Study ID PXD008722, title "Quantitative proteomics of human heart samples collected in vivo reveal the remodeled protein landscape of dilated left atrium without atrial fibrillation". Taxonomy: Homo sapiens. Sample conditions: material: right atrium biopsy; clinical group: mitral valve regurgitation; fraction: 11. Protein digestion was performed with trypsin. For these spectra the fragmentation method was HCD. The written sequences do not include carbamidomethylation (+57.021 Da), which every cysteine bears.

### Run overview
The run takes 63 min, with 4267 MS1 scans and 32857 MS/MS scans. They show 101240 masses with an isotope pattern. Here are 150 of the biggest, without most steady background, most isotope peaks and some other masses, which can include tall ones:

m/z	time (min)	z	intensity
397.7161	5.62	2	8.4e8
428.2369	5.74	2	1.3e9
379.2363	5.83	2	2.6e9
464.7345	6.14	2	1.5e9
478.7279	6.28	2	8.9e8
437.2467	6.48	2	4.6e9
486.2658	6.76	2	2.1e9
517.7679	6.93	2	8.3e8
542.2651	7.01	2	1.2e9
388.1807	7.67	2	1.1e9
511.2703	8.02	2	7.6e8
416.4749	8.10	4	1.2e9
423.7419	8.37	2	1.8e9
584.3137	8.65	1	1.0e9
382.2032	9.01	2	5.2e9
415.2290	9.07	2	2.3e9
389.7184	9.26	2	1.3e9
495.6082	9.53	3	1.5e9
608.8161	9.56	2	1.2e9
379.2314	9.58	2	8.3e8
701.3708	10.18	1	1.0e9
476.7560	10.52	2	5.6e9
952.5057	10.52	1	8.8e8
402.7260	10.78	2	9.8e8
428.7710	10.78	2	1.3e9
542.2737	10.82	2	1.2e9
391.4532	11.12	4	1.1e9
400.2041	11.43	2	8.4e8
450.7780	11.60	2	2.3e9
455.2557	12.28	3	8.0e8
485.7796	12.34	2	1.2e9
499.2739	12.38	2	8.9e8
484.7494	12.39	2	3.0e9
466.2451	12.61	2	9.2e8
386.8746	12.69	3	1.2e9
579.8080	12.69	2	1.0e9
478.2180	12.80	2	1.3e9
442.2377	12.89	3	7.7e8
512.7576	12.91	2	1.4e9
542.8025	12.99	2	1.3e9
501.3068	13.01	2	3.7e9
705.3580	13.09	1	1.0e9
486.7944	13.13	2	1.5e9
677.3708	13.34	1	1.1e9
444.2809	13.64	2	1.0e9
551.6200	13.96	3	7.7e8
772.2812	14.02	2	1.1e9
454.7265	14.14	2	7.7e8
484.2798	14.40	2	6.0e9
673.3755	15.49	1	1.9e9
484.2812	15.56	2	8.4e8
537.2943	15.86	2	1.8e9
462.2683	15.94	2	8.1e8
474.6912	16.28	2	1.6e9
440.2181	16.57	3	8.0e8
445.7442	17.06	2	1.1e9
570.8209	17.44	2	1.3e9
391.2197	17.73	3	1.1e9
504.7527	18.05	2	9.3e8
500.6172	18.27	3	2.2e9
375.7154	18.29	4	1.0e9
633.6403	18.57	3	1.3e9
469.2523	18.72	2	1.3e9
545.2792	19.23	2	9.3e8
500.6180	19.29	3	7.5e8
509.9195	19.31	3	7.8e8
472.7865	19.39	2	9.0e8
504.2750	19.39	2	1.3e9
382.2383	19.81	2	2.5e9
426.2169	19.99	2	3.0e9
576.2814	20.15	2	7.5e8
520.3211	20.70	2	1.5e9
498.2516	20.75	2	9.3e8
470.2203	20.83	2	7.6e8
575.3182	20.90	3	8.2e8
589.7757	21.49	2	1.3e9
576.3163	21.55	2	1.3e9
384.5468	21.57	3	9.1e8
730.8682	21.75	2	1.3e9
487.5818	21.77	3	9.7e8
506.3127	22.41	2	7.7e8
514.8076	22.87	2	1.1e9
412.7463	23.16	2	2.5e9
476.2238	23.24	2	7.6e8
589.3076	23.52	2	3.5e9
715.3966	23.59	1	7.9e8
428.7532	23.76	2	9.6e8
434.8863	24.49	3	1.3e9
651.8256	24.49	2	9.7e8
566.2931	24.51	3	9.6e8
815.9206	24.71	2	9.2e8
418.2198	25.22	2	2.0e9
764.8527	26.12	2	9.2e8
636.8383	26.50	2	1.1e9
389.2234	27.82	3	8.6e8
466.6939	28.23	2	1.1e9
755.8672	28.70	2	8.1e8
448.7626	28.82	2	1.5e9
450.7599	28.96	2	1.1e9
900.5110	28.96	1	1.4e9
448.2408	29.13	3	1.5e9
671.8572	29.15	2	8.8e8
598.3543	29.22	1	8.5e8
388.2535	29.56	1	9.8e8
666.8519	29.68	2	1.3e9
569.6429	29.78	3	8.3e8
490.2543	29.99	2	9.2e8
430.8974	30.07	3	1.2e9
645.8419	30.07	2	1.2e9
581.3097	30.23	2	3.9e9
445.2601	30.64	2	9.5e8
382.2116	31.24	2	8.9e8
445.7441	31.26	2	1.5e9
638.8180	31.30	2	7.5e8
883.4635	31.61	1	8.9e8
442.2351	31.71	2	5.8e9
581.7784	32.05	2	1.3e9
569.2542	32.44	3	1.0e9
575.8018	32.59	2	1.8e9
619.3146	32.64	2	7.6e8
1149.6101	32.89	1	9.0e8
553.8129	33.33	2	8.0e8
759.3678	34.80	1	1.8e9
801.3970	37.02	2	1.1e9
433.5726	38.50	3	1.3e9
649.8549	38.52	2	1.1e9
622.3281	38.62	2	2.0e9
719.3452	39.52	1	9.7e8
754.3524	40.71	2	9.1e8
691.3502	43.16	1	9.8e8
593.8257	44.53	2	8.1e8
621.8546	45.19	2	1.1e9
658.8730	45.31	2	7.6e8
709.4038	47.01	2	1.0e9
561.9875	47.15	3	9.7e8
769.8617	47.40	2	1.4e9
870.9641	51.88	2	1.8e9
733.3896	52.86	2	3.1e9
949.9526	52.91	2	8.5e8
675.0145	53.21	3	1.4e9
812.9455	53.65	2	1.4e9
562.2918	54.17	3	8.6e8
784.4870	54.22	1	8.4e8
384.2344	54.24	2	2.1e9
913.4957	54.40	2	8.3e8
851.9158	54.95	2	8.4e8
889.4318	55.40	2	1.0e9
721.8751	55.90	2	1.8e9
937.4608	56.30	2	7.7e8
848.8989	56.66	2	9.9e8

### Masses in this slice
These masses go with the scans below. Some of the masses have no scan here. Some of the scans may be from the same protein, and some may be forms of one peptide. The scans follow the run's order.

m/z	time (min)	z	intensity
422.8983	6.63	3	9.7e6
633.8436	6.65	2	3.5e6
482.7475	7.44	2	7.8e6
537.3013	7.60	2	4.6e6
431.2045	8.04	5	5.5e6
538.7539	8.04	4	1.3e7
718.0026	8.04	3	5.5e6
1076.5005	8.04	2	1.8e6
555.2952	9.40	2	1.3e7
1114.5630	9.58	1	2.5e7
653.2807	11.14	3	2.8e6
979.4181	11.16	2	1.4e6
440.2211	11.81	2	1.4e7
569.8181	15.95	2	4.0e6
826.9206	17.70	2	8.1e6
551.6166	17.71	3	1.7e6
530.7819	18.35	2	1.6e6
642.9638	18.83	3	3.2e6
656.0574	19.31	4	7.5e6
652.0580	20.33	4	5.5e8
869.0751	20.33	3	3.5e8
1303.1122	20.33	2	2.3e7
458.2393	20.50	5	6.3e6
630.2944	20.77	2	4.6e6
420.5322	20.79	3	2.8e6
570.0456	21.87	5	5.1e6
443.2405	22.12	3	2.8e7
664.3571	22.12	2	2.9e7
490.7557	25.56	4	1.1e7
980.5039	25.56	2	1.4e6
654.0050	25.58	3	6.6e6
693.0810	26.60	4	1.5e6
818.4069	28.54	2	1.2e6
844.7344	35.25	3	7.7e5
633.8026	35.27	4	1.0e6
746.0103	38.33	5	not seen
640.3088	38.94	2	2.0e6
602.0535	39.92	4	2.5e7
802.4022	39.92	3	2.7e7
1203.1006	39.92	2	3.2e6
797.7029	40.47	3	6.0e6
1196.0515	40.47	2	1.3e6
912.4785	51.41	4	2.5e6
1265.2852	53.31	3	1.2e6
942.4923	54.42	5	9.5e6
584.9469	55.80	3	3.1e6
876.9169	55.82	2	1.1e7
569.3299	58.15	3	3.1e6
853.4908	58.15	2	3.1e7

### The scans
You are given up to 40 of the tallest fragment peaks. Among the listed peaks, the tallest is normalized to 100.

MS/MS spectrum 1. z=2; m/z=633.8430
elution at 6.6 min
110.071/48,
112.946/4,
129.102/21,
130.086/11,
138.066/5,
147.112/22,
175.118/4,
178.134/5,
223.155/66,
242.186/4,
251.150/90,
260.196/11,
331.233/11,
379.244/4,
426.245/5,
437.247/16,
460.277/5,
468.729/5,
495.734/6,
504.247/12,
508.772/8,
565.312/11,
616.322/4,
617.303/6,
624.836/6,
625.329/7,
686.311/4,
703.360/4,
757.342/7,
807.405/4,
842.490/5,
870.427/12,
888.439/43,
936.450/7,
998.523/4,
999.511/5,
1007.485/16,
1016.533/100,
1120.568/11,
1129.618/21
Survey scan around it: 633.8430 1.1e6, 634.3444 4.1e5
Peptide matches:
1. HLKGQNEEALK | very high, 99%
Protein: Antiviral innate immune response effector IFIT1 (IFIT1, P09914)
Marked peaks: immonium H (110.071); y1-H2O (129.102); y1-NH3 (130.086); y1 (147.112); a2 (223.155); y2-H2O (242.186); b2 (251.150); y2 (260.196); y3 (331.233); b3 (379.244); y4 (460.277); b8++ (468.729); b9-NH3++ (495.734); b9++ (504.247); y9++ (508.772); y10++ (565.312); precursor-H2O++ (624.836); precursor-NH3++ (625.329); y6 (703.360); b7 (807.405); y8-H2O (870.427); y8 (888.439); b8 (936.450); y9-H2O (998.523); y9-NH3 (999.511); b9 (1007.485); y9 (1016.533); b10 (1120.568); y10 (1129.618)

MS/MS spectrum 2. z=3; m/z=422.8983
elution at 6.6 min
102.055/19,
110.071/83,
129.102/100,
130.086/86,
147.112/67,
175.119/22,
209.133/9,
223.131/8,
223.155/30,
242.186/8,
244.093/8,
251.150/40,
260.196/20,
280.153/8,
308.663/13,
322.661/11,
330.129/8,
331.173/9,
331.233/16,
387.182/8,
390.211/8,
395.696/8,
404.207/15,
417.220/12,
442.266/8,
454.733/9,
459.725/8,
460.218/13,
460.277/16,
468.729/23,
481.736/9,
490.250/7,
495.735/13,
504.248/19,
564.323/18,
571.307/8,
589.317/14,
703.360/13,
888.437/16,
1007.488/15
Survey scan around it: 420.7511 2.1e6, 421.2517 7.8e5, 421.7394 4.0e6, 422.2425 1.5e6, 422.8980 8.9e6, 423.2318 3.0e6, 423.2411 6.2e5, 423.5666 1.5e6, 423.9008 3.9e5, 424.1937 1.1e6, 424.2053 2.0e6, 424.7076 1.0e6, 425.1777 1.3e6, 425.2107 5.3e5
The same neutral mass as scan 1, in a different charge state and at about the same time. Shared peaks include that scan's b9, b9++, y1, y2, y3, y4, y6 and y8.
Peptide matches:
1. HLKGQNEEALK | very high, 99%
Protein: Antiviral innate immune response effector IFIT1 (IFIT1, P09914)
Marked peaks: immonium E (102.055); immonium H (110.071); y1-H2O (129.102); y1-NH3 (130.086); y1 (147.112); a2 (223.155); y2-H2O (242.186); internal-NE (244.093); b2 (251.150); y2 (260.196); internal-EEA (330.129); b6-NH3++ (331.173); y3 (331.233); b7-NH3++ (395.696); b7++ (404.207); precursor-NH3+++ (417.220); y4-H2O (442.266); b8-H2O++ (459.725); b8-NH3++ (460.218); y4 (460.277); b8++ (468.729); b9-NH3++ (495.735); b9++ (504.248); b5 (564.323); y5-H2O (571.307); y5 (589.317); y6 (703.360); y8 (888.437); b9 (1007.488)

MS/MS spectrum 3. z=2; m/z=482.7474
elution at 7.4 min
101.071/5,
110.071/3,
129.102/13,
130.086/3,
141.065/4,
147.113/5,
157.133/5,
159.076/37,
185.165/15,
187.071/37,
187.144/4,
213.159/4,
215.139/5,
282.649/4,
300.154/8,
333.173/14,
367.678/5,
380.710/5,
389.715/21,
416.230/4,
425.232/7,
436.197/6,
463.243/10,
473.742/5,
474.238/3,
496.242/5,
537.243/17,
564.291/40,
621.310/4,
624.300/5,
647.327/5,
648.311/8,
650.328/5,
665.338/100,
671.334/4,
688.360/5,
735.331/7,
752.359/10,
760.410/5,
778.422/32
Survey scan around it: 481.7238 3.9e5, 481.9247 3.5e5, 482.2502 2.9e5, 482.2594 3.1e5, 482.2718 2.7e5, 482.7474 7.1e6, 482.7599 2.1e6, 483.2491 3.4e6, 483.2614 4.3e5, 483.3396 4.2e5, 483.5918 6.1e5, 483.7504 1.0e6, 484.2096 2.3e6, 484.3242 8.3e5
Peptide matches:
1. DALTTCRK | very high, 99%
Protein: Macrophage mannose receptor 1 (MRC1, P22897)
Marked peaks: y1-H2O (129.102); y1-NH3 (130.086); y1 (147.113); a2 (159.076); b2 (187.071); internal-LT-CO (187.144); internal-LT (215.139); y4++ (282.649); b3 (300.154); y5++ (333.173); y6-H2O++ (380.710); y6++ (389.715); y7-H2O++ (416.230); y7++ (425.232); y3 (463.243); precursor-H2O++ (473.742); precursor-NH3++ (474.238); y4 (564.291); y5-H2O (647.327); y5-NH3 (648.311); y5 (665.338); y6-H2O (760.410); y6 (778.422)

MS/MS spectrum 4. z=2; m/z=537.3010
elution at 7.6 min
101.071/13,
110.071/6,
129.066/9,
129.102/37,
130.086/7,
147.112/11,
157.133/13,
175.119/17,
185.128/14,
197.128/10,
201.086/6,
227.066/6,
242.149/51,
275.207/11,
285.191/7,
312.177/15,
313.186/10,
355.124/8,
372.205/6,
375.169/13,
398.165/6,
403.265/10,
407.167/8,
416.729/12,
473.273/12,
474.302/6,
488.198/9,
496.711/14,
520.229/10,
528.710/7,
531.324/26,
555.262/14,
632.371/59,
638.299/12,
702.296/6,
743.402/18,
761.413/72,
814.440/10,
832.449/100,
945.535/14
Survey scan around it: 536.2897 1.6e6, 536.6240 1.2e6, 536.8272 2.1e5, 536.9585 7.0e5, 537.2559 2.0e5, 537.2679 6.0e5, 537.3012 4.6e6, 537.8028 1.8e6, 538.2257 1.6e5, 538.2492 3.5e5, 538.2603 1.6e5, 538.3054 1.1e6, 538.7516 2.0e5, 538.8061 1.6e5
Peptide matches:
1. GALAETGAGAKK | very high, 99%
Protein: Small ribosomal subunit protein uS5m (MRPS5, P82675)
Marked peaks: a2 (101.071); b2 (129.066); y1-H2O (129.102); y1-NH3 (130.086); y1 (147.112); internal-AL-CO (157.133); internal-AL (185.128); internal-AE (201.086); b3 (242.149); y2 (275.207); a4 (285.191); b4 (313.186); y8-H2O++ (372.205); y4 (403.265); y9++ (416.729); y10++ (473.273); y5 (474.302); y6 (531.324); y7 (632.371); y8-H2O (743.402); y8 (761.413); y9-H2O (814.440); y9 (832.449); y10 (945.535)

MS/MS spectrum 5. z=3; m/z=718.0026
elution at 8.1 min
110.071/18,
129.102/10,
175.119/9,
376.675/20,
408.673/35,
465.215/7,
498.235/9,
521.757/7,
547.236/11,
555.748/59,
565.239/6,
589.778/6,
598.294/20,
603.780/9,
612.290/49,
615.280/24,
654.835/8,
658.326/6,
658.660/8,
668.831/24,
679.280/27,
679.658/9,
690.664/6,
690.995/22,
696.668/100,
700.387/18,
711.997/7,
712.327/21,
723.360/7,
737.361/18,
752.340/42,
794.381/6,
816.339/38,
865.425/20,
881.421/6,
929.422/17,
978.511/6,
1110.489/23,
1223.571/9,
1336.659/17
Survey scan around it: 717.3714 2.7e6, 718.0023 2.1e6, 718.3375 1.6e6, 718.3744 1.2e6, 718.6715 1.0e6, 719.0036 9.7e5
Peptide matches:
1. DENKRTHNDIIHNENM[Oxidation]R | very high, 99%
Protein: Ezrin (EZR, P15311)
Marked peaks: immonium H (110.071); y1 (175.119); y6-CH4SO++ (376.675); y6++ (408.673); y7++ (465.215); b8++ (498.235); y8++ (521.757); b9++ (555.748); y4 (565.239); b10-NH3++ (603.780); b10++ (612.290); y5-CH4SO (615.280); b11++ (668.831); y5 (679.280); y16+++ (679.658); precursor-CH4SO+++ (696.668); precursor-H2O+++ (711.997); precursor-NH3+++ (712.327); b12++ (737.361); y6-CH4SO (752.340); b13++ (794.381); y6 (816.339); y7-CH4SO (865.425); b7 (881.421); y7 (929.422); y8-CH4SO (978.511); b9 (1110.489); b10 (1223.571); b11 (1336.659)

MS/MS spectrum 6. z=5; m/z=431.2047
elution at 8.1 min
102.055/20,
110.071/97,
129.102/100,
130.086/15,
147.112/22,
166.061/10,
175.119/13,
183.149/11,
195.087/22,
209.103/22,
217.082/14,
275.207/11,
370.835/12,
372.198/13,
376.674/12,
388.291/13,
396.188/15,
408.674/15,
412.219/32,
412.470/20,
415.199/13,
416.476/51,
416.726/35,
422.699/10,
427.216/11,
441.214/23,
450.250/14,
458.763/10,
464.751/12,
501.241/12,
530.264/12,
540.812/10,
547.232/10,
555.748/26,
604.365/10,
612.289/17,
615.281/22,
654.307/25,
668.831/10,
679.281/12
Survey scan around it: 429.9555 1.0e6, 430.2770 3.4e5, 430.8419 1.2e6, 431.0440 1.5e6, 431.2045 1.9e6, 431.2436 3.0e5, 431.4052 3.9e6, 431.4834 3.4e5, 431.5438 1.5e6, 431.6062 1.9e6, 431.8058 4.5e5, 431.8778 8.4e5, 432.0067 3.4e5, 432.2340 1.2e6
The same neutral mass as scan 5, at another charge and at about the same time. Recurring here: scan 5's b9++, b10++, b11++, y1, y5 and y6++.
Peptide matches:
1. DENKRTHNDIIHNENM[Oxidation]R | high, 90%
Protein: Ezrin (EZR, P15311)
Marked peaks: immonium E (102.055); immonium H (110.071); y1 (175.119); a2 (217.082); b9+++ (370.835); y3-CH4SO (372.198); y6-CH4SO++ (376.674); y6++ (408.674); b7++ (441.214); y4-CH4SO (501.241); y4-H2O (547.232); b9++ (555.748); b10++ (612.289); y5-CH4SO (615.281); b11++ (668.831); y5 (679.281)

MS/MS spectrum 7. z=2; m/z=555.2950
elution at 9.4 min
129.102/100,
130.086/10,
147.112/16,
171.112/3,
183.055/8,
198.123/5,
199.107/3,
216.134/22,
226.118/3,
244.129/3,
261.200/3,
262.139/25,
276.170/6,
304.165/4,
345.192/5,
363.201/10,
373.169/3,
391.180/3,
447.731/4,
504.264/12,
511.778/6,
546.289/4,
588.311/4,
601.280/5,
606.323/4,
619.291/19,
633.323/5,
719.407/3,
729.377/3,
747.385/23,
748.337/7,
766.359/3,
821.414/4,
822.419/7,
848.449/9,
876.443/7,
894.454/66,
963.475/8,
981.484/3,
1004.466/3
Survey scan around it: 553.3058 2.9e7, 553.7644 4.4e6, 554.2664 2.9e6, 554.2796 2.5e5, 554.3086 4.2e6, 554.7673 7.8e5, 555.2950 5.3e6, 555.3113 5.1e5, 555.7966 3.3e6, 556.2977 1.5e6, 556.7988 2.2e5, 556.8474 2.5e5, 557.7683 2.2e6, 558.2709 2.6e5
Peptide matches:
1. SKFKDLEDK | very high, 99%
Protein: Ubiquitin carboxyl-terminal hydrolase 14 (USP14, P54578)
Marked peaks: y1-H2O (129.102); y1-NH3 (130.086); y1 (147.112); b2-H2O (198.123); b2-NH3 (199.107); b2 (216.134); y2-H2O (244.129); y2 (262.139); internal-KF (276.170); b3-H2O (345.192); b3 (363.201); y3-H2O (373.169); y3 (391.180); y7++ (447.731); y4 (504.264); y8++ (511.778); precursor-H2O++ (546.289); b5-H2O (588.311); y5-H2O (601.280); b5 (606.323); y5 (619.291); b6 (719.407); y6-H2O (729.377); y6 (747.385); b7 (848.449); y7-H2O (876.443); y7 (894.454); b8 (963.475)

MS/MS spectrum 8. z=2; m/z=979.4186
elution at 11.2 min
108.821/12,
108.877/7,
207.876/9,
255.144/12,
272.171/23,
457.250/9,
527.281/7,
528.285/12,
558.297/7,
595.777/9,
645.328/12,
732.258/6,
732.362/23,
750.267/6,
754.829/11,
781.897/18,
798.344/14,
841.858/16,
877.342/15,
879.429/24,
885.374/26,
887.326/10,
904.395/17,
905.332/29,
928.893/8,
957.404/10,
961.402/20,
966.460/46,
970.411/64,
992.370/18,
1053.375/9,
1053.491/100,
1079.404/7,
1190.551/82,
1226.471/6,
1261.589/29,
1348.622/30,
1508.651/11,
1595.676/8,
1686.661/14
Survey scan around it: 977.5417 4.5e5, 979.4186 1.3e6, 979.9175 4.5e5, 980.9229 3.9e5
Peptide matches:
1. TSSSSCSAHSSFSSTGQPR | very high, 99%
Protein: Rho guanine nucleotide exchange factor 6 (ARHGEF6, Q15052)
Marked peaks: y2-NH3 (255.144); y2 (272.171); y4 (457.250); y5 (558.297); y11++ (595.777); y6 (645.328); y7 (732.362); b8-H2O (750.267); y14++ (754.829); y15++ (798.344); y16++ (841.858); a9 (877.342); y8 (879.429); y17++ (885.374); b9-H2O (887.326); b9 (905.332); y18++ (928.893); y9 (966.460); precursor-H2O++ (970.411); b10 (992.370); y10 (1053.491); b11 (1079.404); y11 (1190.551); b12 (1226.471); y12 (1261.589); y13 (1348.622); y14 (1508.651); y15 (1595.676); b17 (1686.661)

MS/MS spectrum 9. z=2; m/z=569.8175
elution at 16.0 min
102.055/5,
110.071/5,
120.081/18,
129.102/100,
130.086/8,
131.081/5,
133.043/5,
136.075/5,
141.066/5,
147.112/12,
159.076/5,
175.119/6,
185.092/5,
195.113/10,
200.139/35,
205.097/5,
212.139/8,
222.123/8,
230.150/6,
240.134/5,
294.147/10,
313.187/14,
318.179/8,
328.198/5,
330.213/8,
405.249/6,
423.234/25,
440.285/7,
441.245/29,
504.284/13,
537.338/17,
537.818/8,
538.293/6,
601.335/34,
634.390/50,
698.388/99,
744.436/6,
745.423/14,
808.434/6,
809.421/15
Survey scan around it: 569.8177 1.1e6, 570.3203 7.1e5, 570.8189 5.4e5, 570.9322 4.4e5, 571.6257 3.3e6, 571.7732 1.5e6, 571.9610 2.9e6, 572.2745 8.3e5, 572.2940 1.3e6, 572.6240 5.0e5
Peptide matches:
1. [Acetyl]-AAKQPPPLM[Oxidation]K | very high, 99%
Protein: Tumor protein p53-inducible protein 11 (TP53I11, O14683)
Marked peaks: y1-H2O (129.102); y1-NH3 (130.086); y1 (147.112); b2 (185.092); internal-PP (195.113); internal-AK (200.139); y2-CH4SO (230.150); y2 (294.147); b3 (313.187); b6++ (318.179); internal-AKQ (328.198); internal-PPPL (405.249); b4-H2O (423.234); y4-CH4SO (440.285); b4 (441.245); y4 (504.284); y5-CH4SO (537.338); precursor-CH4SO++ (537.818); b5 (538.293); y5 (601.335); y6-CH4SO (634.390); y6 (698.388); y7-NH3 (809.421)

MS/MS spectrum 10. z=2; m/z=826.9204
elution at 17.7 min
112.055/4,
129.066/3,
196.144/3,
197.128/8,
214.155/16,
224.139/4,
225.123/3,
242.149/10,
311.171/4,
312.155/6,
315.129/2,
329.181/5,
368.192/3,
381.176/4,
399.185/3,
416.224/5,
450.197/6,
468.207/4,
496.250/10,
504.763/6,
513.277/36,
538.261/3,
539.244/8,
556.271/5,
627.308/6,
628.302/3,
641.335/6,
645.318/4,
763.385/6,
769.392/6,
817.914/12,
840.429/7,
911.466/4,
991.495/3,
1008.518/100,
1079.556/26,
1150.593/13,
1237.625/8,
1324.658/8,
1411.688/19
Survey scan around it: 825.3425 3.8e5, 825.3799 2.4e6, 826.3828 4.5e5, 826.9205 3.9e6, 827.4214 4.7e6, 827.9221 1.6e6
Peptide matches:
1. QLSSSAAPAAQQPPGSR | very high, 99%
Protein: Two pore channel protein 1 (TPCN1, Q9ULQ1)
Marked peaks: a2 (214.155); b2-H2O (224.139); b2-NH3 (225.123); b2 (242.149); b3-H2O (311.171); b3-NH3 (312.155); b3 (329.181); internal-PAAQ (368.192); b4-NH3 (399.185); y4 (416.224); y5-NH3 (496.250); y10++ (504.763); y5 (513.277); b6-H2O (556.271); b7-H2O (627.308); y6 (641.335); b7 (645.318); y7 (769.392); precursor-H2O++ (817.914); y8 (840.429); y9 (911.466); y10-NH3 (991.495); y10 (1008.518); y11 (1079.556); y12 (1150.593); b13 (1237.625); y14 (1324.658); y15 (1411.688)

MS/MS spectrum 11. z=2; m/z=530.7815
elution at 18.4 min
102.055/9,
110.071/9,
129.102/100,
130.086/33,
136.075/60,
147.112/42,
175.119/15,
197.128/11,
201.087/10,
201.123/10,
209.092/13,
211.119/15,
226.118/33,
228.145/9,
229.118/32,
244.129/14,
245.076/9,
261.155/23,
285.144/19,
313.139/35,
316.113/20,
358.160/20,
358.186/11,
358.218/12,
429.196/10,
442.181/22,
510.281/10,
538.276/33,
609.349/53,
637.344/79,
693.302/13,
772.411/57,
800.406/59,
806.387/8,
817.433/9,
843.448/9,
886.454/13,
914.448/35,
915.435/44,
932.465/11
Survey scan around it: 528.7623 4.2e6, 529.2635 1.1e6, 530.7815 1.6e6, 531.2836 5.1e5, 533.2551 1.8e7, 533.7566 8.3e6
Peptide matches:
1. ARFYVYNK | very high, 99%
Protein: Serine beta-lactamase-like protein LACTB, mitochondrial (LACTB, P83111)
Marked peaks: y1-H2O (129.102); y1-NH3 (130.086); immonium Y (136.075); y1 (147.112); b2-NH3 (211.119); b2 (228.145); y2-NH3 (244.129); y2 (261.155); b3-NH3 (358.186); a4 (510.281); b4 (538.276); a5 (609.349); b5 (637.344); a6 (772.411); b6 (800.406); a7 (886.454); b7 (914.448)

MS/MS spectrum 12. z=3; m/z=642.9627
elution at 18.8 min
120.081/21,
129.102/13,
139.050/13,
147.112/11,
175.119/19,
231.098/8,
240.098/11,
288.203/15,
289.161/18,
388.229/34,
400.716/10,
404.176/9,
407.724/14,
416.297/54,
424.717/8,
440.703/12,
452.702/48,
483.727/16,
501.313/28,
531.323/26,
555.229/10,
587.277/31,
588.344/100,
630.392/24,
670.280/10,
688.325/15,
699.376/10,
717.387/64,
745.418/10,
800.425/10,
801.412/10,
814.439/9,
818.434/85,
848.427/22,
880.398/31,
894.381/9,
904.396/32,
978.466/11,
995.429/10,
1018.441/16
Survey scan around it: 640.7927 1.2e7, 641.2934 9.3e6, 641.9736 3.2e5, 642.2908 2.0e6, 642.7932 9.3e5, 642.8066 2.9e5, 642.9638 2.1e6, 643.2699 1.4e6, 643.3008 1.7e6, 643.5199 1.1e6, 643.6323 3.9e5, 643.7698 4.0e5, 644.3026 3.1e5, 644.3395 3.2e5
Peptide matches: unassigned

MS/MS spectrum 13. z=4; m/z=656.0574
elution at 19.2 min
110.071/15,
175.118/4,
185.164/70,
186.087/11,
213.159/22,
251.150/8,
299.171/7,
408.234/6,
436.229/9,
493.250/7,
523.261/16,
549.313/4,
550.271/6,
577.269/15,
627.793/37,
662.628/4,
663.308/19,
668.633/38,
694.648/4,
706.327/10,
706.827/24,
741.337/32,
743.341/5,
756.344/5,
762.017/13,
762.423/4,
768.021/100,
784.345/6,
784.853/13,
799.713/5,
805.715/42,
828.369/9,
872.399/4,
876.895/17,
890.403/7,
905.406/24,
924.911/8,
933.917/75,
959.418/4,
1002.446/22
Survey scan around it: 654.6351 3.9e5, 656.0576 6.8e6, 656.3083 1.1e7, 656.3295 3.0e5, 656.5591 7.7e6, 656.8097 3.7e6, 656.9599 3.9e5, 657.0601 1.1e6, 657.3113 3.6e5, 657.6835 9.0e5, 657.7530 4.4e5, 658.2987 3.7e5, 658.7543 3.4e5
Peptide matches:
1. VLGQLHGGP[Oxidation]SSCSATGTNRSDQYGR | very low, 35%
Protein: Protease 1 (P15636, Achromobacter lyticus), a common contaminant, if the peptide is right
Marked peaks: immonium H (110.071); y1 (175.118); a2 (185.164); b2 (213.159); internal-LGQ (299.171); internal-GQLH (436.229); y4 (523.261); y10++ (577.269); y11++ (627.793); y12++ (663.308); y13++ (706.827); b8 (762.423)

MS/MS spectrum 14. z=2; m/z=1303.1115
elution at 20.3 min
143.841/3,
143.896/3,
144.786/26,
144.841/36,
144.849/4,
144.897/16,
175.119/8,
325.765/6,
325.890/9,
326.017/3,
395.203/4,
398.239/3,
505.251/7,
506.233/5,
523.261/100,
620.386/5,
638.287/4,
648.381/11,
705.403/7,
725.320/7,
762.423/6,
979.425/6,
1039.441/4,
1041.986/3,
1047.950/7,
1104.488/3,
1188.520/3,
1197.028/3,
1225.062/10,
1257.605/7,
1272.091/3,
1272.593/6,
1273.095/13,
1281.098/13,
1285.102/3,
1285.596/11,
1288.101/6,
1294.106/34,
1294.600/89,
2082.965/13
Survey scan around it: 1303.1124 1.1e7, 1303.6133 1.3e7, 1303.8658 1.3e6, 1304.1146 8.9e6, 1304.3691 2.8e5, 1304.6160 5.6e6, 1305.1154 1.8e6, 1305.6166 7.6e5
Peptide matches:
1. VLGQLHGGPSSCSATGTNRSDQYGR | high, 90%
Protein: Protease 1 (P15636, Achromobacter lyticus), a common contaminant
Marked peaks: y1 (175.119); y3 (395.203); b4 (398.239); y4-H2O (505.251); y4-NH3 (506.233); y4 (523.261); a6 (620.386); y5 (638.287); b6 (648.381); b7 (705.403); y6 (725.320); b8 (762.423); y19++ (979.425); y20-NH3++ (1039.441); b21++ (1041.986); y20++ (1047.950); y21++ (1104.488); y23-NH3++ (1188.520); y23++ (1197.028); precursor-H2O++ (1294.106); precursor-NH3++ (1294.600); b21 (2082.965)

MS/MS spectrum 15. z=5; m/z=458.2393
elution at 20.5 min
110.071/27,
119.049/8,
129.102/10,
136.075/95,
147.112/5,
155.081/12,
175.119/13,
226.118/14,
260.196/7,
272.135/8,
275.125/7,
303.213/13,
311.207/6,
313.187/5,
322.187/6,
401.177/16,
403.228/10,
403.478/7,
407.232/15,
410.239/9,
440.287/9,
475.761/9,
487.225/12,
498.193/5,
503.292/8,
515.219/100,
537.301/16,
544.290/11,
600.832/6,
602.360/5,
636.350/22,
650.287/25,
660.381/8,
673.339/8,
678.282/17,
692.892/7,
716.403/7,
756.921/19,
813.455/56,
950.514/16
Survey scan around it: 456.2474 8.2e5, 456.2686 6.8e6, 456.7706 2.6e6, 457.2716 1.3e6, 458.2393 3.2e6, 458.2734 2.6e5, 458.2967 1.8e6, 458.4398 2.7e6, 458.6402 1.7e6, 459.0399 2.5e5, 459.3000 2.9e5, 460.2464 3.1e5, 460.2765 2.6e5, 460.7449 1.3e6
Peptide matches:
1. RDQ[Deamidated]NYPGAIAIHHPNVAEKR | moderate, 65%
2. RDQN[Deamidated]YPGAIAIHHPNVAEKR | very low, 30%
Protein: Protease 1 (P15636, Achromobacter lyticus), a common contaminant
Marked peaks under the best match: immonium H (110.071); immonium Y (136.075); internal-PG (155.081); y1 (175.119); internal-PGA (226.118); b2 (272.135); internal-HH (275.125); y2 (303.213); internal-GAIA (313.187); internal-AIH (322.187); b3 (401.177); y7++ (407.232); internal-PGAIA (410.239); y8++ (475.761); a4 (487.225); b4-NH3 (498.193); y4 (503.292); b4 (515.219); y15+++ (537.301); y9++ (544.290); y10++ (600.832); y5 (602.360); y11++ (636.350); a5 (650.287); b5 (678.282); y12++ (692.892); y6 (716.403); y14++ (756.921); y7 (813.455); y8 (950.514)

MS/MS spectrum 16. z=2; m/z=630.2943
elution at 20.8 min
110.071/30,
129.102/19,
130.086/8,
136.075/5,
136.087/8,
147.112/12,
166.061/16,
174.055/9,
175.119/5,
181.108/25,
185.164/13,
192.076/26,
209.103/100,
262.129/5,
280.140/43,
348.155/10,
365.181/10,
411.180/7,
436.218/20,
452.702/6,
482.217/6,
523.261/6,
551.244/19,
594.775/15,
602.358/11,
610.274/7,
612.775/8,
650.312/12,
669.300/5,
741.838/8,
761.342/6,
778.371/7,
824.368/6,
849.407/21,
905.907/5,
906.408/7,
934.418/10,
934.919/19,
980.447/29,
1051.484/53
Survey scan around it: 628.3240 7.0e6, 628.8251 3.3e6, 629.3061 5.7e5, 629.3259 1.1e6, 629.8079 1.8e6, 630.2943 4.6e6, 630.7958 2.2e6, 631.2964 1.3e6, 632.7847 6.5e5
Peptide matches:
1. AHAMAQVDAW[Dioxidation]K | high, 90%
Protein: Acyl-coenzyme A thioesterase 1 (ACOT1, Q86TX2) (or a close relative)
Marked peaks: immonium H (110.071); y1-H2O (129.102); y1-NH3 (130.086); y1 (147.112); a2 (181.108); b2 (209.103); b3-H2O (262.129); b3 (280.140); y2-NH3 (348.155); y2 (365.181); b4 (411.180); y3 (436.218); b5 (482.217); y4 (551.244); y10++ (594.775); b6 (610.274); y5 (650.312); y6-NH3 (761.342); y6 (778.371); b8 (824.368); y7 (849.407); y8 (980.447); y9 (1051.484)

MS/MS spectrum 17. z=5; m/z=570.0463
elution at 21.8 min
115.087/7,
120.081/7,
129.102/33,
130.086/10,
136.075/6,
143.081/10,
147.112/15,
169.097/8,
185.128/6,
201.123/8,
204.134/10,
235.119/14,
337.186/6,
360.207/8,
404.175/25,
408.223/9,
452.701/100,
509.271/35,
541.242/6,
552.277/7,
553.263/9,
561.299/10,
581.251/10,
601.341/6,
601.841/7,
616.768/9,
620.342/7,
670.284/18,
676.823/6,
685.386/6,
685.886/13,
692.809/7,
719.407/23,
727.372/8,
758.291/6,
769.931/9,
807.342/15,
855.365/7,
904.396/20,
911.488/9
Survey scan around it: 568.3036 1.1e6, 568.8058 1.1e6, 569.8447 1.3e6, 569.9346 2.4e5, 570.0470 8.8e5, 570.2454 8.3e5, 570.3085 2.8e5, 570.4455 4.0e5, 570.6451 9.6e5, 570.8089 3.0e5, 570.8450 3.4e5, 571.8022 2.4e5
Peptide matches: unknown

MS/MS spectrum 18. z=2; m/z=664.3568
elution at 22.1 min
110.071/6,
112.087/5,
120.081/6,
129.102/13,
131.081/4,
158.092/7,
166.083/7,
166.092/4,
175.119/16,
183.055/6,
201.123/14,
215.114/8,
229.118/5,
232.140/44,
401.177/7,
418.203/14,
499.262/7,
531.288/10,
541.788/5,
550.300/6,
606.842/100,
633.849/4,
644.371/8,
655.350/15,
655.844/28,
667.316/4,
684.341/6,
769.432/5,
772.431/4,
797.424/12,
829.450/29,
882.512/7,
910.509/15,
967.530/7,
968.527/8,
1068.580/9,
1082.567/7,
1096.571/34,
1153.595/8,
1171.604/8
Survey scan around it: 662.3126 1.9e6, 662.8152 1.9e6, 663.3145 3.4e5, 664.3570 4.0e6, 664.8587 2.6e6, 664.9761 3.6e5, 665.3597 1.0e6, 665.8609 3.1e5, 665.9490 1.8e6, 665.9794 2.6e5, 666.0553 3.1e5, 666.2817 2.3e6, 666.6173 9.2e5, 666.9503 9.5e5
Peptide matches:
1. DLNRGQIIGEGR | very high, 99%
Protein: Small ribosomal subunit protein uS5m (MRPS5, P82675)
Marked peaks: immonium R-NH3 (112.087); y1-NH3 (158.092); y1 (175.119); a2 (201.123); y2-NH3 (215.114); b2 (229.118); y2 (232.140); y4-NH3 (401.177); y4 (418.203); b4 (499.262); y5 (531.288); y10-NH3++ (541.788); y10++ (550.300); y11++ (606.842); y6 (644.371); precursor-H2O++ (655.350); precursor-NH3++ (655.844); b6-NH3 (667.316); b6 (684.341); a7 (769.432); y7 (772.431); b7 (797.424); y8 (829.450); a8 (882.512); b8 (910.509); b9 (967.530); y9-NH3 (968.527); a10 (1068.580); y10-NH3 (1082.567); b10 (1096.571); b11 (1153.595)

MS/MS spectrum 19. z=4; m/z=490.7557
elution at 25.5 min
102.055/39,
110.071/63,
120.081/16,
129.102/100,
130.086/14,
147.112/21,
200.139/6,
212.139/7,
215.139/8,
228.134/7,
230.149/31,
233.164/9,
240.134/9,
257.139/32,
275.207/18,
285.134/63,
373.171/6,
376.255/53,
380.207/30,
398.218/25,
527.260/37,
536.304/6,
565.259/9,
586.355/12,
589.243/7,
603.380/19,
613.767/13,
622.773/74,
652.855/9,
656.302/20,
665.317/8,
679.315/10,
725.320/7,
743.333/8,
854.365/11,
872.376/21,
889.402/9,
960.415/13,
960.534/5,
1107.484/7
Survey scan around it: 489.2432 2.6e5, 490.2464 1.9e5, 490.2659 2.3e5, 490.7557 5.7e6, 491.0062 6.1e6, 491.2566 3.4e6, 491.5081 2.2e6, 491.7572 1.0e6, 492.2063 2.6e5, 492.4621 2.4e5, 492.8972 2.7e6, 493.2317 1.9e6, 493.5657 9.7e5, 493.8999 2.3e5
Peptide matches:
1. HFLEESEKEDLNITKK | very high, 99%
Protein: Metalloendopeptidase OMA1, mitochondrial (OMA1, Q96E52)
Marked peaks: immonium E (102.055); immonium H (110.071); immonium F (120.081); y1-H2O (129.102); y1-NH3 (130.086); y1 (147.112); internal-LN-CO (200.139); internal-TK-H2O (212.139); internal-IT (215.139); internal-LN (228.134); internal-TK (230.149); a2 (257.139); y2 (275.207); b2 (285.134); internal-KED (373.171); y3 (376.255); b3-H2O (380.207); b3 (398.218); b4 (527.260); y9-NH3++ (536.304); b9++ (565.259); y5-NH3 (586.355); y5 (603.380); b10-H2O++ (613.767); b10++ (622.773); y11++ (652.855); b5 (656.302); b11++ (679.315); b6-H2O (725.320); b6 (743.333); b7-H2O (854.365); b7 (872.376); y8 (960.534)

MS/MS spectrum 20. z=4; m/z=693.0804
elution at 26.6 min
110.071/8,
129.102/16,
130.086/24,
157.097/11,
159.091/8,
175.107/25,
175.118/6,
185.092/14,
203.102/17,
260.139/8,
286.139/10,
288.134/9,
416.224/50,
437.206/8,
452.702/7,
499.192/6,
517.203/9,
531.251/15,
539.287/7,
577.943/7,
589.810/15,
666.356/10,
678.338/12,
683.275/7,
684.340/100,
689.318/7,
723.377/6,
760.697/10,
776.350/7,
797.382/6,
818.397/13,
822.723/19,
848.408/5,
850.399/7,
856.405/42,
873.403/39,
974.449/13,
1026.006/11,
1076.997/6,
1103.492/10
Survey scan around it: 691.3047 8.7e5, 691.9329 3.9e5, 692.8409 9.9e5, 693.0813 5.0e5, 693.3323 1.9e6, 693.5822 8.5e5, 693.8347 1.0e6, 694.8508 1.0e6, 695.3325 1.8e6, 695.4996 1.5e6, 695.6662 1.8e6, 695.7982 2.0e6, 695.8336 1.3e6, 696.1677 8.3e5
Peptide matches:
1. TTTWNDPRVPSEGPKETPSSAN[Deamidated]GPSR | high, 90%
Protein: BAG family molecular chaperone regulator 3 (BAG3, O95817)
Marked peaks: immonium W (159.091); a2 (175.107); y1 (175.118); b2-H2O (185.092); b2 (203.102); internal-TW-CO (260.139); b3-H2O (286.139); internal-TW (288.134); y4 (416.224); y9++ (437.206); internal-TWND (517.203); y5 (531.251); internal-PRVPSE (666.356); y20+++ (684.340); y7 (689.318); y22+++ (760.697); y8 (776.350); y23+++ (822.723); y24+++ (856.405); y9 (873.403); y10 (974.449); y20++ (1026.006); y11 (1103.492)

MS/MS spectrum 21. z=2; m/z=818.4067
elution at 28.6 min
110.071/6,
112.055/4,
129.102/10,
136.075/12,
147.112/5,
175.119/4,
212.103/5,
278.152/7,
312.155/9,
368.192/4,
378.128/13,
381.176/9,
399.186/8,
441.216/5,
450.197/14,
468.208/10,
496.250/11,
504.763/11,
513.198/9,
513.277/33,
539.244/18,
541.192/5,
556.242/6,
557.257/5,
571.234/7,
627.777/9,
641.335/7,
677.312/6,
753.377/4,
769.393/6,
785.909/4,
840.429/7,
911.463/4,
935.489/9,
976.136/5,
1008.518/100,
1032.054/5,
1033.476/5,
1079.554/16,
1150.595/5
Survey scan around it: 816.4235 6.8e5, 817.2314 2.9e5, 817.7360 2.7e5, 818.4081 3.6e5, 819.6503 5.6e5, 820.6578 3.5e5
Compared with scan 10, the neutral mass is about 17.03 Da lighter. The peaks in common include that scan's y6, y7, y8, y9, y10, y10++, y11 and y12. Moved by the same mass: that scan's b3 to 312.155.
Peptide matches:
1. [Gln->pyro-Glu]-QLSSSAAPAAQQPPGSR | very high, 99%
Protein: Two pore channel protein 1 (TPCN1, Q9ULQ1)
Marked peaks: y1 (175.119); b3 (312.155); internal-PAAQ (368.192); b4-H2O (381.176); b4 (399.186); b5-H2O (468.208); y5-NH3 (496.250); y10++ (504.763); y5 (513.277); b6-H2O (539.244); b6 (557.257); y6 (641.335); y7 (769.393); y8 (840.429); y9 (911.463); y10 (1008.518); y11 (1079.554); y12 (1150.595)

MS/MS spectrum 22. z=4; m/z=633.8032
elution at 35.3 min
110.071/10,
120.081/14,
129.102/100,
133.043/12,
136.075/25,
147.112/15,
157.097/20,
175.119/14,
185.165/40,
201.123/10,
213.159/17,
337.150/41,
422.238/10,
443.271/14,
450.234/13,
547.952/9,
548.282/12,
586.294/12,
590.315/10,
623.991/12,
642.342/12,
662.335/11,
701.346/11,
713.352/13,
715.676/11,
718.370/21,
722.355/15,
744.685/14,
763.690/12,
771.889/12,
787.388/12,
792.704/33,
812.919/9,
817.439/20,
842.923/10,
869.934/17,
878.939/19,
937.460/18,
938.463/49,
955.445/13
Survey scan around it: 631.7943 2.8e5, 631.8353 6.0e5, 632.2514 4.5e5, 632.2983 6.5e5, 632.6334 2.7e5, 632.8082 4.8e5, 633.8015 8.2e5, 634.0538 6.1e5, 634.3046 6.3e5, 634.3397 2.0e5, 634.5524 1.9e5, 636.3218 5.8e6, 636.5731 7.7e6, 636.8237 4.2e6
Peptide matches:
1. GVSGSCN[Deamidated]IDVVCPEGDGRRDIIR | high, 90%
Protein: Protease 1 (P15636, Achromobacter lyticus), a common contaminant
Marked peaks: a2 (129.102); immonium C(cam) (133.043); b2 (157.097); y1 (175.119); y7++ (443.271); y14+++ (547.952); y14+++ 13C (548.282); y15+++ (586.294); y16+++ (623.991); y11++ (642.342); y17+++ (662.335); y12-H2O++ (713.352); y18+++ (715.676); y12++ (722.355); y19+++ (744.685); y20+++ (763.690); y13++ (771.889); y21+++ (792.704); y14-NH3++ (812.919); y15-H2O++ (869.934); y15++ (878.939)

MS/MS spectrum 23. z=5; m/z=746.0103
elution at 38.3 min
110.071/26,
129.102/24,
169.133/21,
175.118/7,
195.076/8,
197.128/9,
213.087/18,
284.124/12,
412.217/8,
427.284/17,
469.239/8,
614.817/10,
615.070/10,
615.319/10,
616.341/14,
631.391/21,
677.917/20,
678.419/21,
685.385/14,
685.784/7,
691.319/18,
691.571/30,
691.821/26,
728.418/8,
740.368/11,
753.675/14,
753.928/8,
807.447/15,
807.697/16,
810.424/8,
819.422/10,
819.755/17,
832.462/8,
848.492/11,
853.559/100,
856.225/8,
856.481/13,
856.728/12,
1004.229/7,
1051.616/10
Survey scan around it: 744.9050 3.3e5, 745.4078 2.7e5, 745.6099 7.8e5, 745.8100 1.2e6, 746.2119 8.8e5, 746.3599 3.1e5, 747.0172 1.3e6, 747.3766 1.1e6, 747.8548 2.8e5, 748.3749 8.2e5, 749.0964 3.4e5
Peptide matches:
1. ETAPVSQPENKPESKPGPVGPELPPGHIPIQVIRK with an M+3 precursor | low, 50%
2. ETAPVSQPEN[Deamidated]KPESKPGPVGPELPPGHIPIQVIRK with an M+2 precursor | very low, 5%
Protein: BAG family molecular chaperone regulator 3 (BAG3, O95817), if the peptide is right
Marked peaks under the best match: immonium H (110.071); y1-H2O (129.102); b2-H2O (213.087); b3-H2O (284.124); internal-PVSQ (412.217); y7++ (427.284); internal-PENK (469.239); y12++ (677.917); y12++ 13C (678.419); y7 (853.559); y28+++ (1004.229)

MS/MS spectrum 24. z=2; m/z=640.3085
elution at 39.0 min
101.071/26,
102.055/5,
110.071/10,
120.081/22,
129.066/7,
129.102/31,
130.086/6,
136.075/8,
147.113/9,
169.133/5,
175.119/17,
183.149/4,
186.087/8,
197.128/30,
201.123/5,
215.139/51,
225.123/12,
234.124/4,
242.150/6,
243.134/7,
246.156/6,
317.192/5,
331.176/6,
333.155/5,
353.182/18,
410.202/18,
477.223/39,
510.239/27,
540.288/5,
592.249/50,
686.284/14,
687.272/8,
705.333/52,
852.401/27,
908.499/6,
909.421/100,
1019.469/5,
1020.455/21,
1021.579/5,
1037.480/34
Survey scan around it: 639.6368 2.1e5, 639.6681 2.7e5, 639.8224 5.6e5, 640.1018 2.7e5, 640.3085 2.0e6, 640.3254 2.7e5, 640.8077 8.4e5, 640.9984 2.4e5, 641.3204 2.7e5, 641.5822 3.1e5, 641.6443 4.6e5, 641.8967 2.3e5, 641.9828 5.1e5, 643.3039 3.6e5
Peptide matches:
1. EIQGFLDCAAR | very high, 99%
Protein: Small ribosomal subunit protein mS37 (CHCHD1, Q96BP2)
Marked peaks: immonium Q (101.071); a1 (102.055); immonium F (120.081); y1 (175.119); internal-QG (186.087); a2 (215.139); b2-H2O (225.123); internal-IQ (242.150); b2 (243.134); y2 (246.156); y3 (317.192); internal-QGF (333.155); b3-H2O (353.182); b4-H2O (410.202); y4 (477.223); y9-H2O++ (510.239); y5 (592.249); y6 (705.333); y7 (852.401); y8 (909.421); y9-H2O (1019.469); y9-NH3 (1020.455); y9 (1037.480)

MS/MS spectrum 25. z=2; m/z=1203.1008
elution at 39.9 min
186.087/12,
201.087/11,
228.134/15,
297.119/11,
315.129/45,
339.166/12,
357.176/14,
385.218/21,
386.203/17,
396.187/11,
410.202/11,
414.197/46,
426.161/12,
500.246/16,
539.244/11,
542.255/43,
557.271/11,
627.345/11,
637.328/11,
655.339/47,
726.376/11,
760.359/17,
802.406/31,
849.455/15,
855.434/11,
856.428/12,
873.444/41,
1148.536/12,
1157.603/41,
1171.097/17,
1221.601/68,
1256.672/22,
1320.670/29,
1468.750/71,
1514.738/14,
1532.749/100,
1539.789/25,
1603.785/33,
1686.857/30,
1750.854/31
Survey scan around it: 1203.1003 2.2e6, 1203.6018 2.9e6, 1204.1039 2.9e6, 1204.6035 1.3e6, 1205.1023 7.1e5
Peptide matches:
1. GGAEVQIFAPDVPQM[Oxidation]HVIDHTK | very high, 99%
Protein: Glutamine amidotransferase-like class 1 domain-containing protein 3, mitochondrial (GATD3, P0DPI2)
Marked peaks: b3 (186.087); internal-AE (201.087); internal-VQ (228.134); b4-H2O (297.119); b4 (315.129); internal-EVQ-H2O (339.166); internal-EVQ (357.176); y3 (385.218); a5 (386.203); b5-H2O (396.187); b5 (414.197); y4 (500.246); b6 (542.255); a7 (627.345); b7-H2O (637.328); b7 (655.339); b8 (802.406); y7 (849.455); b9-H2O (855.434); b9 (873.444); y10-CH4SO (1157.603); precursor-CH4SO++ (1171.097); y10 (1221.601); y11-CH4SO (1256.672); y11 (1320.670); y13-CH4SO (1468.750); y13-H2O (1514.738); y13 (1532.749); y14-CH4SO (1539.789); y14 (1603.785); y15-CH4SO (1686.857); y15 (1750.854)

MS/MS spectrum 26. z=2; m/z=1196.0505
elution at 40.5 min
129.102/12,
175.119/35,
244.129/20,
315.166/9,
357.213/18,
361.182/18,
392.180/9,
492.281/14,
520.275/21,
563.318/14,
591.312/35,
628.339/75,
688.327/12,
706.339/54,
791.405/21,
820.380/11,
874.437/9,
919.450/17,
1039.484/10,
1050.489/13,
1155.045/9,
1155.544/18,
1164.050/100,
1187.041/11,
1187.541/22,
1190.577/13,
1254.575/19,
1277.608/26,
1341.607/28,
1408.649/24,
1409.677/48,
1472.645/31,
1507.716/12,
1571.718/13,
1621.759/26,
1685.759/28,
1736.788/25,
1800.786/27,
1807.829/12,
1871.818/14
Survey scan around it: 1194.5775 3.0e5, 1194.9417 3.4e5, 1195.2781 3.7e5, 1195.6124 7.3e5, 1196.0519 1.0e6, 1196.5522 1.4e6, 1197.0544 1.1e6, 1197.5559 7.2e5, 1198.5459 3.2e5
Peptide matches:
1. KDLYAN[Deamidated]NVMSGGTTM[Oxidation]YPGIADR | high, 95%
Protein: Actin, alpha skeletal muscle (ACTA1, P68133)
Marked peaks: y1 (175.119); b2 (244.129); b3 (357.213); y3 (361.182); internal-DLY (392.180); a4 (492.281); b4 (520.275); a5 (563.318); b5 (591.312); y6 (628.339); b6-H2O (688.327); b6 (706.339); y7 (791.405); b7 (820.380); y8-CH4SO (874.437); b8 (919.450); y9 (1039.484); b9 (1050.489); precursor-CH4SO++ (1164.050); precursor-H2O++ (1187.041); precursor-NH3++ (1187.541); y12-CH4SO (1190.577); y12 (1254.575); y13-CH4SO (1277.608); y13 (1341.607); y14-CH4SO (1408.649); y14 (1472.645); y15-CH4SO (1507.716); y15 (1571.718); y16-CH4SO (1621.759); y16 (1685.759); y17-CH4SO (1736.788); y17 (1800.786); y18-CH4SO (1807.829); y18 (1871.818)

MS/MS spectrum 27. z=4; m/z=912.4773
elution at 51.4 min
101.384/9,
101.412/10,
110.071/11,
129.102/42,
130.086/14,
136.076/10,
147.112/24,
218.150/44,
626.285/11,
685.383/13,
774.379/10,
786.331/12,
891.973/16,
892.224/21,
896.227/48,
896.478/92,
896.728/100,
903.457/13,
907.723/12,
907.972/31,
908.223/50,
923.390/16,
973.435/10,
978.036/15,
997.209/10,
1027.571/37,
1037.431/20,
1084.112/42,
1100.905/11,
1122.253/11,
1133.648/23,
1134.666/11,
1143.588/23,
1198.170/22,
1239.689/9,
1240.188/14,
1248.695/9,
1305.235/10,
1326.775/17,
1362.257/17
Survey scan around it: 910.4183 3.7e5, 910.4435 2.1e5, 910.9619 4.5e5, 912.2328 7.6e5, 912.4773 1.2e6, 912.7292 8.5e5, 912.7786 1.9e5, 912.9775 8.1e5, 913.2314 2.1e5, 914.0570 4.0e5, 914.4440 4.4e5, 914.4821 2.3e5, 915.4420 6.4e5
Peptide matches:
1. VKLERPVIYIDQTRENVLVETLNHEM[Oxidation]YEAK with an M+1 precursor | high, 90%
Protein: Amine oxidase [flavin-containing] B (MAOB, P27338)
Marked peaks: immonium H (110.071); y1-H2O (129.102); y1-NH3 (130.086); immonium Y (136.076); y1 (147.112); y2 (218.150); y10++ (626.285); b17+++ (685.383); y6 (786.331); precursor-CH4SO++++ (896.227); precursor-CH4SO++++ 13C (896.478); precursor-CH4SO++++ 13C2 (896.728); precursor-H2O++++ (907.723); precursor-NH3++++ (907.972); precursor-NH3++++ 13C (908.223); y7 (923.390); y8-CH4SO (973.435); b16++ (978.036); b25+++ (997.209); b17++ (1027.571); y8 (1037.431); b18++ (1084.112); b19++ (1133.648); b28+++ (1143.588); b20++ (1198.170); b21-H2O++ (1239.689); b21-NH3++ (1240.188); b21++ (1248.695); b22++ (1305.235); b11 (1326.775); b23++ (1362.257)

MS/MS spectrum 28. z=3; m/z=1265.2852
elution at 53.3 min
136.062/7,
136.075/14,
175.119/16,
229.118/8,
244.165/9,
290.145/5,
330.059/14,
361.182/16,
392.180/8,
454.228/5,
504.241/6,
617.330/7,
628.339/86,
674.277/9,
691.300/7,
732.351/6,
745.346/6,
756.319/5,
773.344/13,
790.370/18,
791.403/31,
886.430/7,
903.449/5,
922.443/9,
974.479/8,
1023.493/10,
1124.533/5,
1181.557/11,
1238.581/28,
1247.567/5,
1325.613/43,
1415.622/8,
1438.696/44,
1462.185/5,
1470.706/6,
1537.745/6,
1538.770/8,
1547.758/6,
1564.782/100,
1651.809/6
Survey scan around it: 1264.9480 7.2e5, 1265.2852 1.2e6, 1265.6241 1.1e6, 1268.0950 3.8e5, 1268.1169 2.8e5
Peptide matches:
1. DLYANNVMSGGTTMYPGIADRMQKEITALAPSTM[Oxidation]K with an M+2 precursor | very low, 20%
2. DLYANNVMSGGTTM[Oxidation]YPGIADRMQKEITALAPSTMK with an M+2 precursor | very low, 15%
3. DLYANNVMSGGTTMYPGIADRM[Oxidation]QKEITALAPSTMK with an M+2 precursor | very low, 10%
4. DLYANNVM[Oxidation]SGGTTMYPGIADRMQKEITALAPSTMK with an M+2 precursor | very low, 5%
Protein: Actin, alpha skeletal muscle (ACTA1, P68133), if the peptide is right
Marked peaks under the best match: immonium Y (136.075); b2 (229.118); y5++ (290.145); b3 (392.180); internal-PGIAD (454.228); b6-NH3 (674.277); b6 (691.300); b7-NH3 (773.344); b7 (790.370); b27-H2O++ (1470.706); y14-NH3 (1547.758); y14 (1564.782)

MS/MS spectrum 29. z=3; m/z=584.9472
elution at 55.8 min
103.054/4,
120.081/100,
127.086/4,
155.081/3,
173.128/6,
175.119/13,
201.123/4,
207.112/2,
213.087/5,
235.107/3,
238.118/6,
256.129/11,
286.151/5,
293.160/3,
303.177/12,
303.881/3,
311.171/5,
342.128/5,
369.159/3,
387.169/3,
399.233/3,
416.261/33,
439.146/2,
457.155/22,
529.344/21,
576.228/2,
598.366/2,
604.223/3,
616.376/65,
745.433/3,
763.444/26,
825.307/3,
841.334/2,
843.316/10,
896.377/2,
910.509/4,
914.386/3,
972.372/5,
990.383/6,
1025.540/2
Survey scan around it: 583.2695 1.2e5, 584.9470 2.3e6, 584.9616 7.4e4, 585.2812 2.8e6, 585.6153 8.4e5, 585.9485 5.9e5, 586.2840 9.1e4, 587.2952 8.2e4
Peptide matches:
1. GPTMPDEDFFSLIQR | very high, 99%
Protein: G-protein-signaling modulator 1 (GPSM1, Q86YR5)
Marked peaks: immonium F (120.081); a2 (127.086); b2 (155.081); internal-SL-CO (173.128); y1 (175.119); internal-SL (201.123); internal-FS-CO (207.112); internal-PD (213.087); internal-FS (235.107); b3-H2O (238.118); b3 (256.129); y2-NH3 (286.151); y2 (303.177); internal-PDE (342.128); b4-H2O (369.159); b4 (387.169); y3-NH3 (399.233); y3 (416.261); internal-PDED (457.155); y4 (529.344); y5-H2O (598.366); internal-PDEDF (604.223); y5 (616.376); y6-H2O (745.433); y6 (763.444); b8-H2O (825.307); b8 (843.316); y7 (910.509); b9-H2O (972.372); b9 (990.383); y8 (1025.540)

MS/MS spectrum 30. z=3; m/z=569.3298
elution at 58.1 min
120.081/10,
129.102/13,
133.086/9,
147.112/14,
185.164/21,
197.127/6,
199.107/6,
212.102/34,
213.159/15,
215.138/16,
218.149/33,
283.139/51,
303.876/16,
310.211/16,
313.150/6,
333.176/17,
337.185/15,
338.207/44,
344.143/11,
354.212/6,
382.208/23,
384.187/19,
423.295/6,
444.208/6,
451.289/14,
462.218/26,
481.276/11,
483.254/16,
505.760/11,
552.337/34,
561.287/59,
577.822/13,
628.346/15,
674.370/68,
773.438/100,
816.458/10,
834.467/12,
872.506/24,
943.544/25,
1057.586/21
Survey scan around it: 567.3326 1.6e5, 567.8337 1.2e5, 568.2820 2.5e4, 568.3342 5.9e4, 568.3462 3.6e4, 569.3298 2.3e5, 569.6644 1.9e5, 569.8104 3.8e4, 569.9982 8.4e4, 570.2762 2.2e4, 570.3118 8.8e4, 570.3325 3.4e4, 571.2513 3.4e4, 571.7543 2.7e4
Peptide matches:
1. [Gln->pyro-Glu]-QLLLTPNAVVIVEDAK | very high, 99%
Protein: Unconventional myosin-Ic (MYO1C, O00159)
Marked peaks: y1-H2O (129.102); y1 (147.112); internal-VI-CO (185.164); a2 (197.127); internal-TP (199.107); internal-PN (212.102); internal-VI (213.159); internal-LT (215.138); y2 (218.149); internal-PNA (283.139); a3 (310.211); internal-TPN (313.150); y3 (333.176); b3 (338.207); internal-VED (344.143); internal-PNAV (382.208); internal-TPNA (384.187); a4 (423.295); y4-H2O (444.208); b4 (451.289); y4 (462.218); internal-PNAVV (481.276); b5 (552.337); y5 (561.287); y11++ (577.822); y12++ (628.346); y6 (674.370); y7 (773.438); b8-H2O (816.458); b8 (834.467); y8 (872.506); y9 (943.544); y10 (1057.586)

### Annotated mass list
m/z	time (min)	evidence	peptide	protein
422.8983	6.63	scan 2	HLKGQNEEALK	IFIT1
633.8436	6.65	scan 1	HLKGQNEEALK	IFIT1
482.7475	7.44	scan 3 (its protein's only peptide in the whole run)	DALTTCRK	MRC1 (rests on one peptide)
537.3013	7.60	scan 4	GALAETGAGAKK	MRPS5
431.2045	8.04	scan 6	DENKRTHNDIIHNENM[Oxidation]R	EZR
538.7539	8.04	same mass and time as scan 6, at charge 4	DENKRTHNDIIHNENM[Oxidation]R	EZR
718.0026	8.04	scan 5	DENKRTHNDIIHNENM[Oxidation]R	EZR
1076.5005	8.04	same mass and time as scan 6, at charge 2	DENKRTHNDIIHNENM[Oxidation]R	EZR
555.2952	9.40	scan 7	SKFKDLEDK	USP14
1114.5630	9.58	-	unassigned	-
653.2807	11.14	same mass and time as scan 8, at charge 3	TSSSSCSAHSSFSSTGQPR	ARHGEF6
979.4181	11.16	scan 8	TSSSSCSAHSSFSSTGQPR	ARHGEF6
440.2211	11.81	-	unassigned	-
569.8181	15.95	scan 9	[Acetyl]-AAKQPPPLM[Oxidation]K	TP53I11
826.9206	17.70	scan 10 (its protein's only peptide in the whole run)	QLSSSAAPAAQQPPGSR	TPCN1 (rests on one peptide)
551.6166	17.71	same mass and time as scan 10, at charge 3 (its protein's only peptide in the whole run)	QLSSSAAPAAQQPPGSR	TPCN1 (rests on one peptide)
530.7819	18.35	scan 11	ARFYVYNK	LACTB
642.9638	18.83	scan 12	unassigned	-
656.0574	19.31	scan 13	VLGQLHGGP[Oxidation]SSCSATGTNRSDQYGR (only a guess)	Protease 1 (P15636) of Achromobacter lyticus, a contaminant, if the peptide is right
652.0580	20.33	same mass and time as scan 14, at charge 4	VLGQLHGGPSSCSATGTNRSDQYGR	Protease 1 (P15636) of Achromobacter lyticus, a contaminant
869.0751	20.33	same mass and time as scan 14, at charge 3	VLGQLHGGPSSCSATGTNRSDQYGR	Protease 1 (P15636) of Achromobacter lyticus, a contaminant
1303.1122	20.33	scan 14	VLGQLHGGPSSCSATGTNRSDQYGR	Protease 1 (P15636) of Achromobacter lyticus, a contaminant
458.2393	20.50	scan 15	RDQ[Deamidated]NYPGAIAIHHPNVAEKR (site uncertain)	Protease 1 (P15636) of Achromobacter lyticus, a contaminant
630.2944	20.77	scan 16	AHAMAQVDAW[Dioxidation]K	ACOT1 (or a close relative)
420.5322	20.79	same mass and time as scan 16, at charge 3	AHAMAQVDAW[Dioxidation]K	ACOT1 (or a close relative)
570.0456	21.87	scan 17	unassigned	-
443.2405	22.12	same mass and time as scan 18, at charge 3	DLNRGQIIGEGR	MRPS5
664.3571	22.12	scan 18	DLNRGQIIGEGR	MRPS5
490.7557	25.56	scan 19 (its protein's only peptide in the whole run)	HFLEESEKEDLNITKK	OMA1 (rests on one peptide)
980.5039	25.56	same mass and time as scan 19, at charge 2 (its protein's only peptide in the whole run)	HFLEESEKEDLNITKK	OMA1 (rests on one peptide)
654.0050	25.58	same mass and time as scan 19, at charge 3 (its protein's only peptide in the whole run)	HFLEESEKEDLNITKK	OMA1 (rests on one peptide)
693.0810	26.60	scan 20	TTTWNDPRVPSEGPKETPSSAN[Deamidated]GPSR	BAG3
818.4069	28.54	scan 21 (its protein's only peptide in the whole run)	[Gln->pyro-Glu]-QLSSSAAPAAQQPPGSR	TPCN1 (rests on one peptide)
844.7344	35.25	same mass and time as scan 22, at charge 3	GVSGSCN[Deamidated]IDVVCPEGDGRRDIIR	Protease 1 (P15636) of Achromobacter lyticus, a contaminant
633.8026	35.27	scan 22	GVSGSCN[Deamidated]IDVVCPEGDGRRDIIR	Protease 1 (P15636) of Achromobacter lyticus, a contaminant
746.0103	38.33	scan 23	ETAPVSQPENKPESKPGPVGPELPPGHIPIQVIRK with an M+3 precursor (uncertain)	BAG3, if the peptide is right
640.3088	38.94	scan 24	EIQGFLDCAAR	CHCHD1
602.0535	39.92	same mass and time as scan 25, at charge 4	GGAEVQIFAPDVPQM[Oxidation]HVIDHTK	GATD3
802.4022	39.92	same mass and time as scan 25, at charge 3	GGAEVQIFAPDVPQM[Oxidation]HVIDHTK	GATD3
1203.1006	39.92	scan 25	GGAEVQIFAPDVPQM[Oxidation]HVIDHTK	GATD3
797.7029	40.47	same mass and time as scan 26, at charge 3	KDLYAN[Deamidated]NVMSGGTTM[Oxidation]YPGIADR	ACTA1
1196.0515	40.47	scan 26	KDLYAN[Deamidated]NVMSGGTTM[Oxidation]YPGIADR	ACTA1
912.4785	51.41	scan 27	VKLERPVIYIDQTRENVLVETLNHEM[Oxidation]YEAK with an M+1 precursor	MAOB
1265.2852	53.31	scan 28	DLYANNVMSGGTTMYPGIADRMQKEITALAPSTM[Oxidation]K with an M+2 precursor (only a guess)	ACTA1, if the peptide is right
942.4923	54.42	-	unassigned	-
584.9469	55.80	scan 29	GPTMPDEDFFSLIQR	GPSM1
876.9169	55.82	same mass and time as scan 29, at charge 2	GPTMPDEDFFSLIQR	GPSM1
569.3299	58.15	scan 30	[Gln->pyro-Glu]-QLLLTPNAVVIVEDAK	MYO1C
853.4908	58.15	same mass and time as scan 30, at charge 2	[Gln->pyro-Glu]-QLLLTPNAVVIVEDAK	MYO1C

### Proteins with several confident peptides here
- Scans 4 and 18: 2 peptides of Small ribosomal subunit protein uS5m (MRPS5, P82675). These scans cover residues 101-112 and 125-136 of its 430 residues.
- Scans 14, 15 and 22: 3 peptides of Protease 1 (P15636, Achromobacter lyticus), a common contaminant. These scans cover residues 206-228, 342-361 and 410-434 of its 653 residues. Scan 13 may belong here too.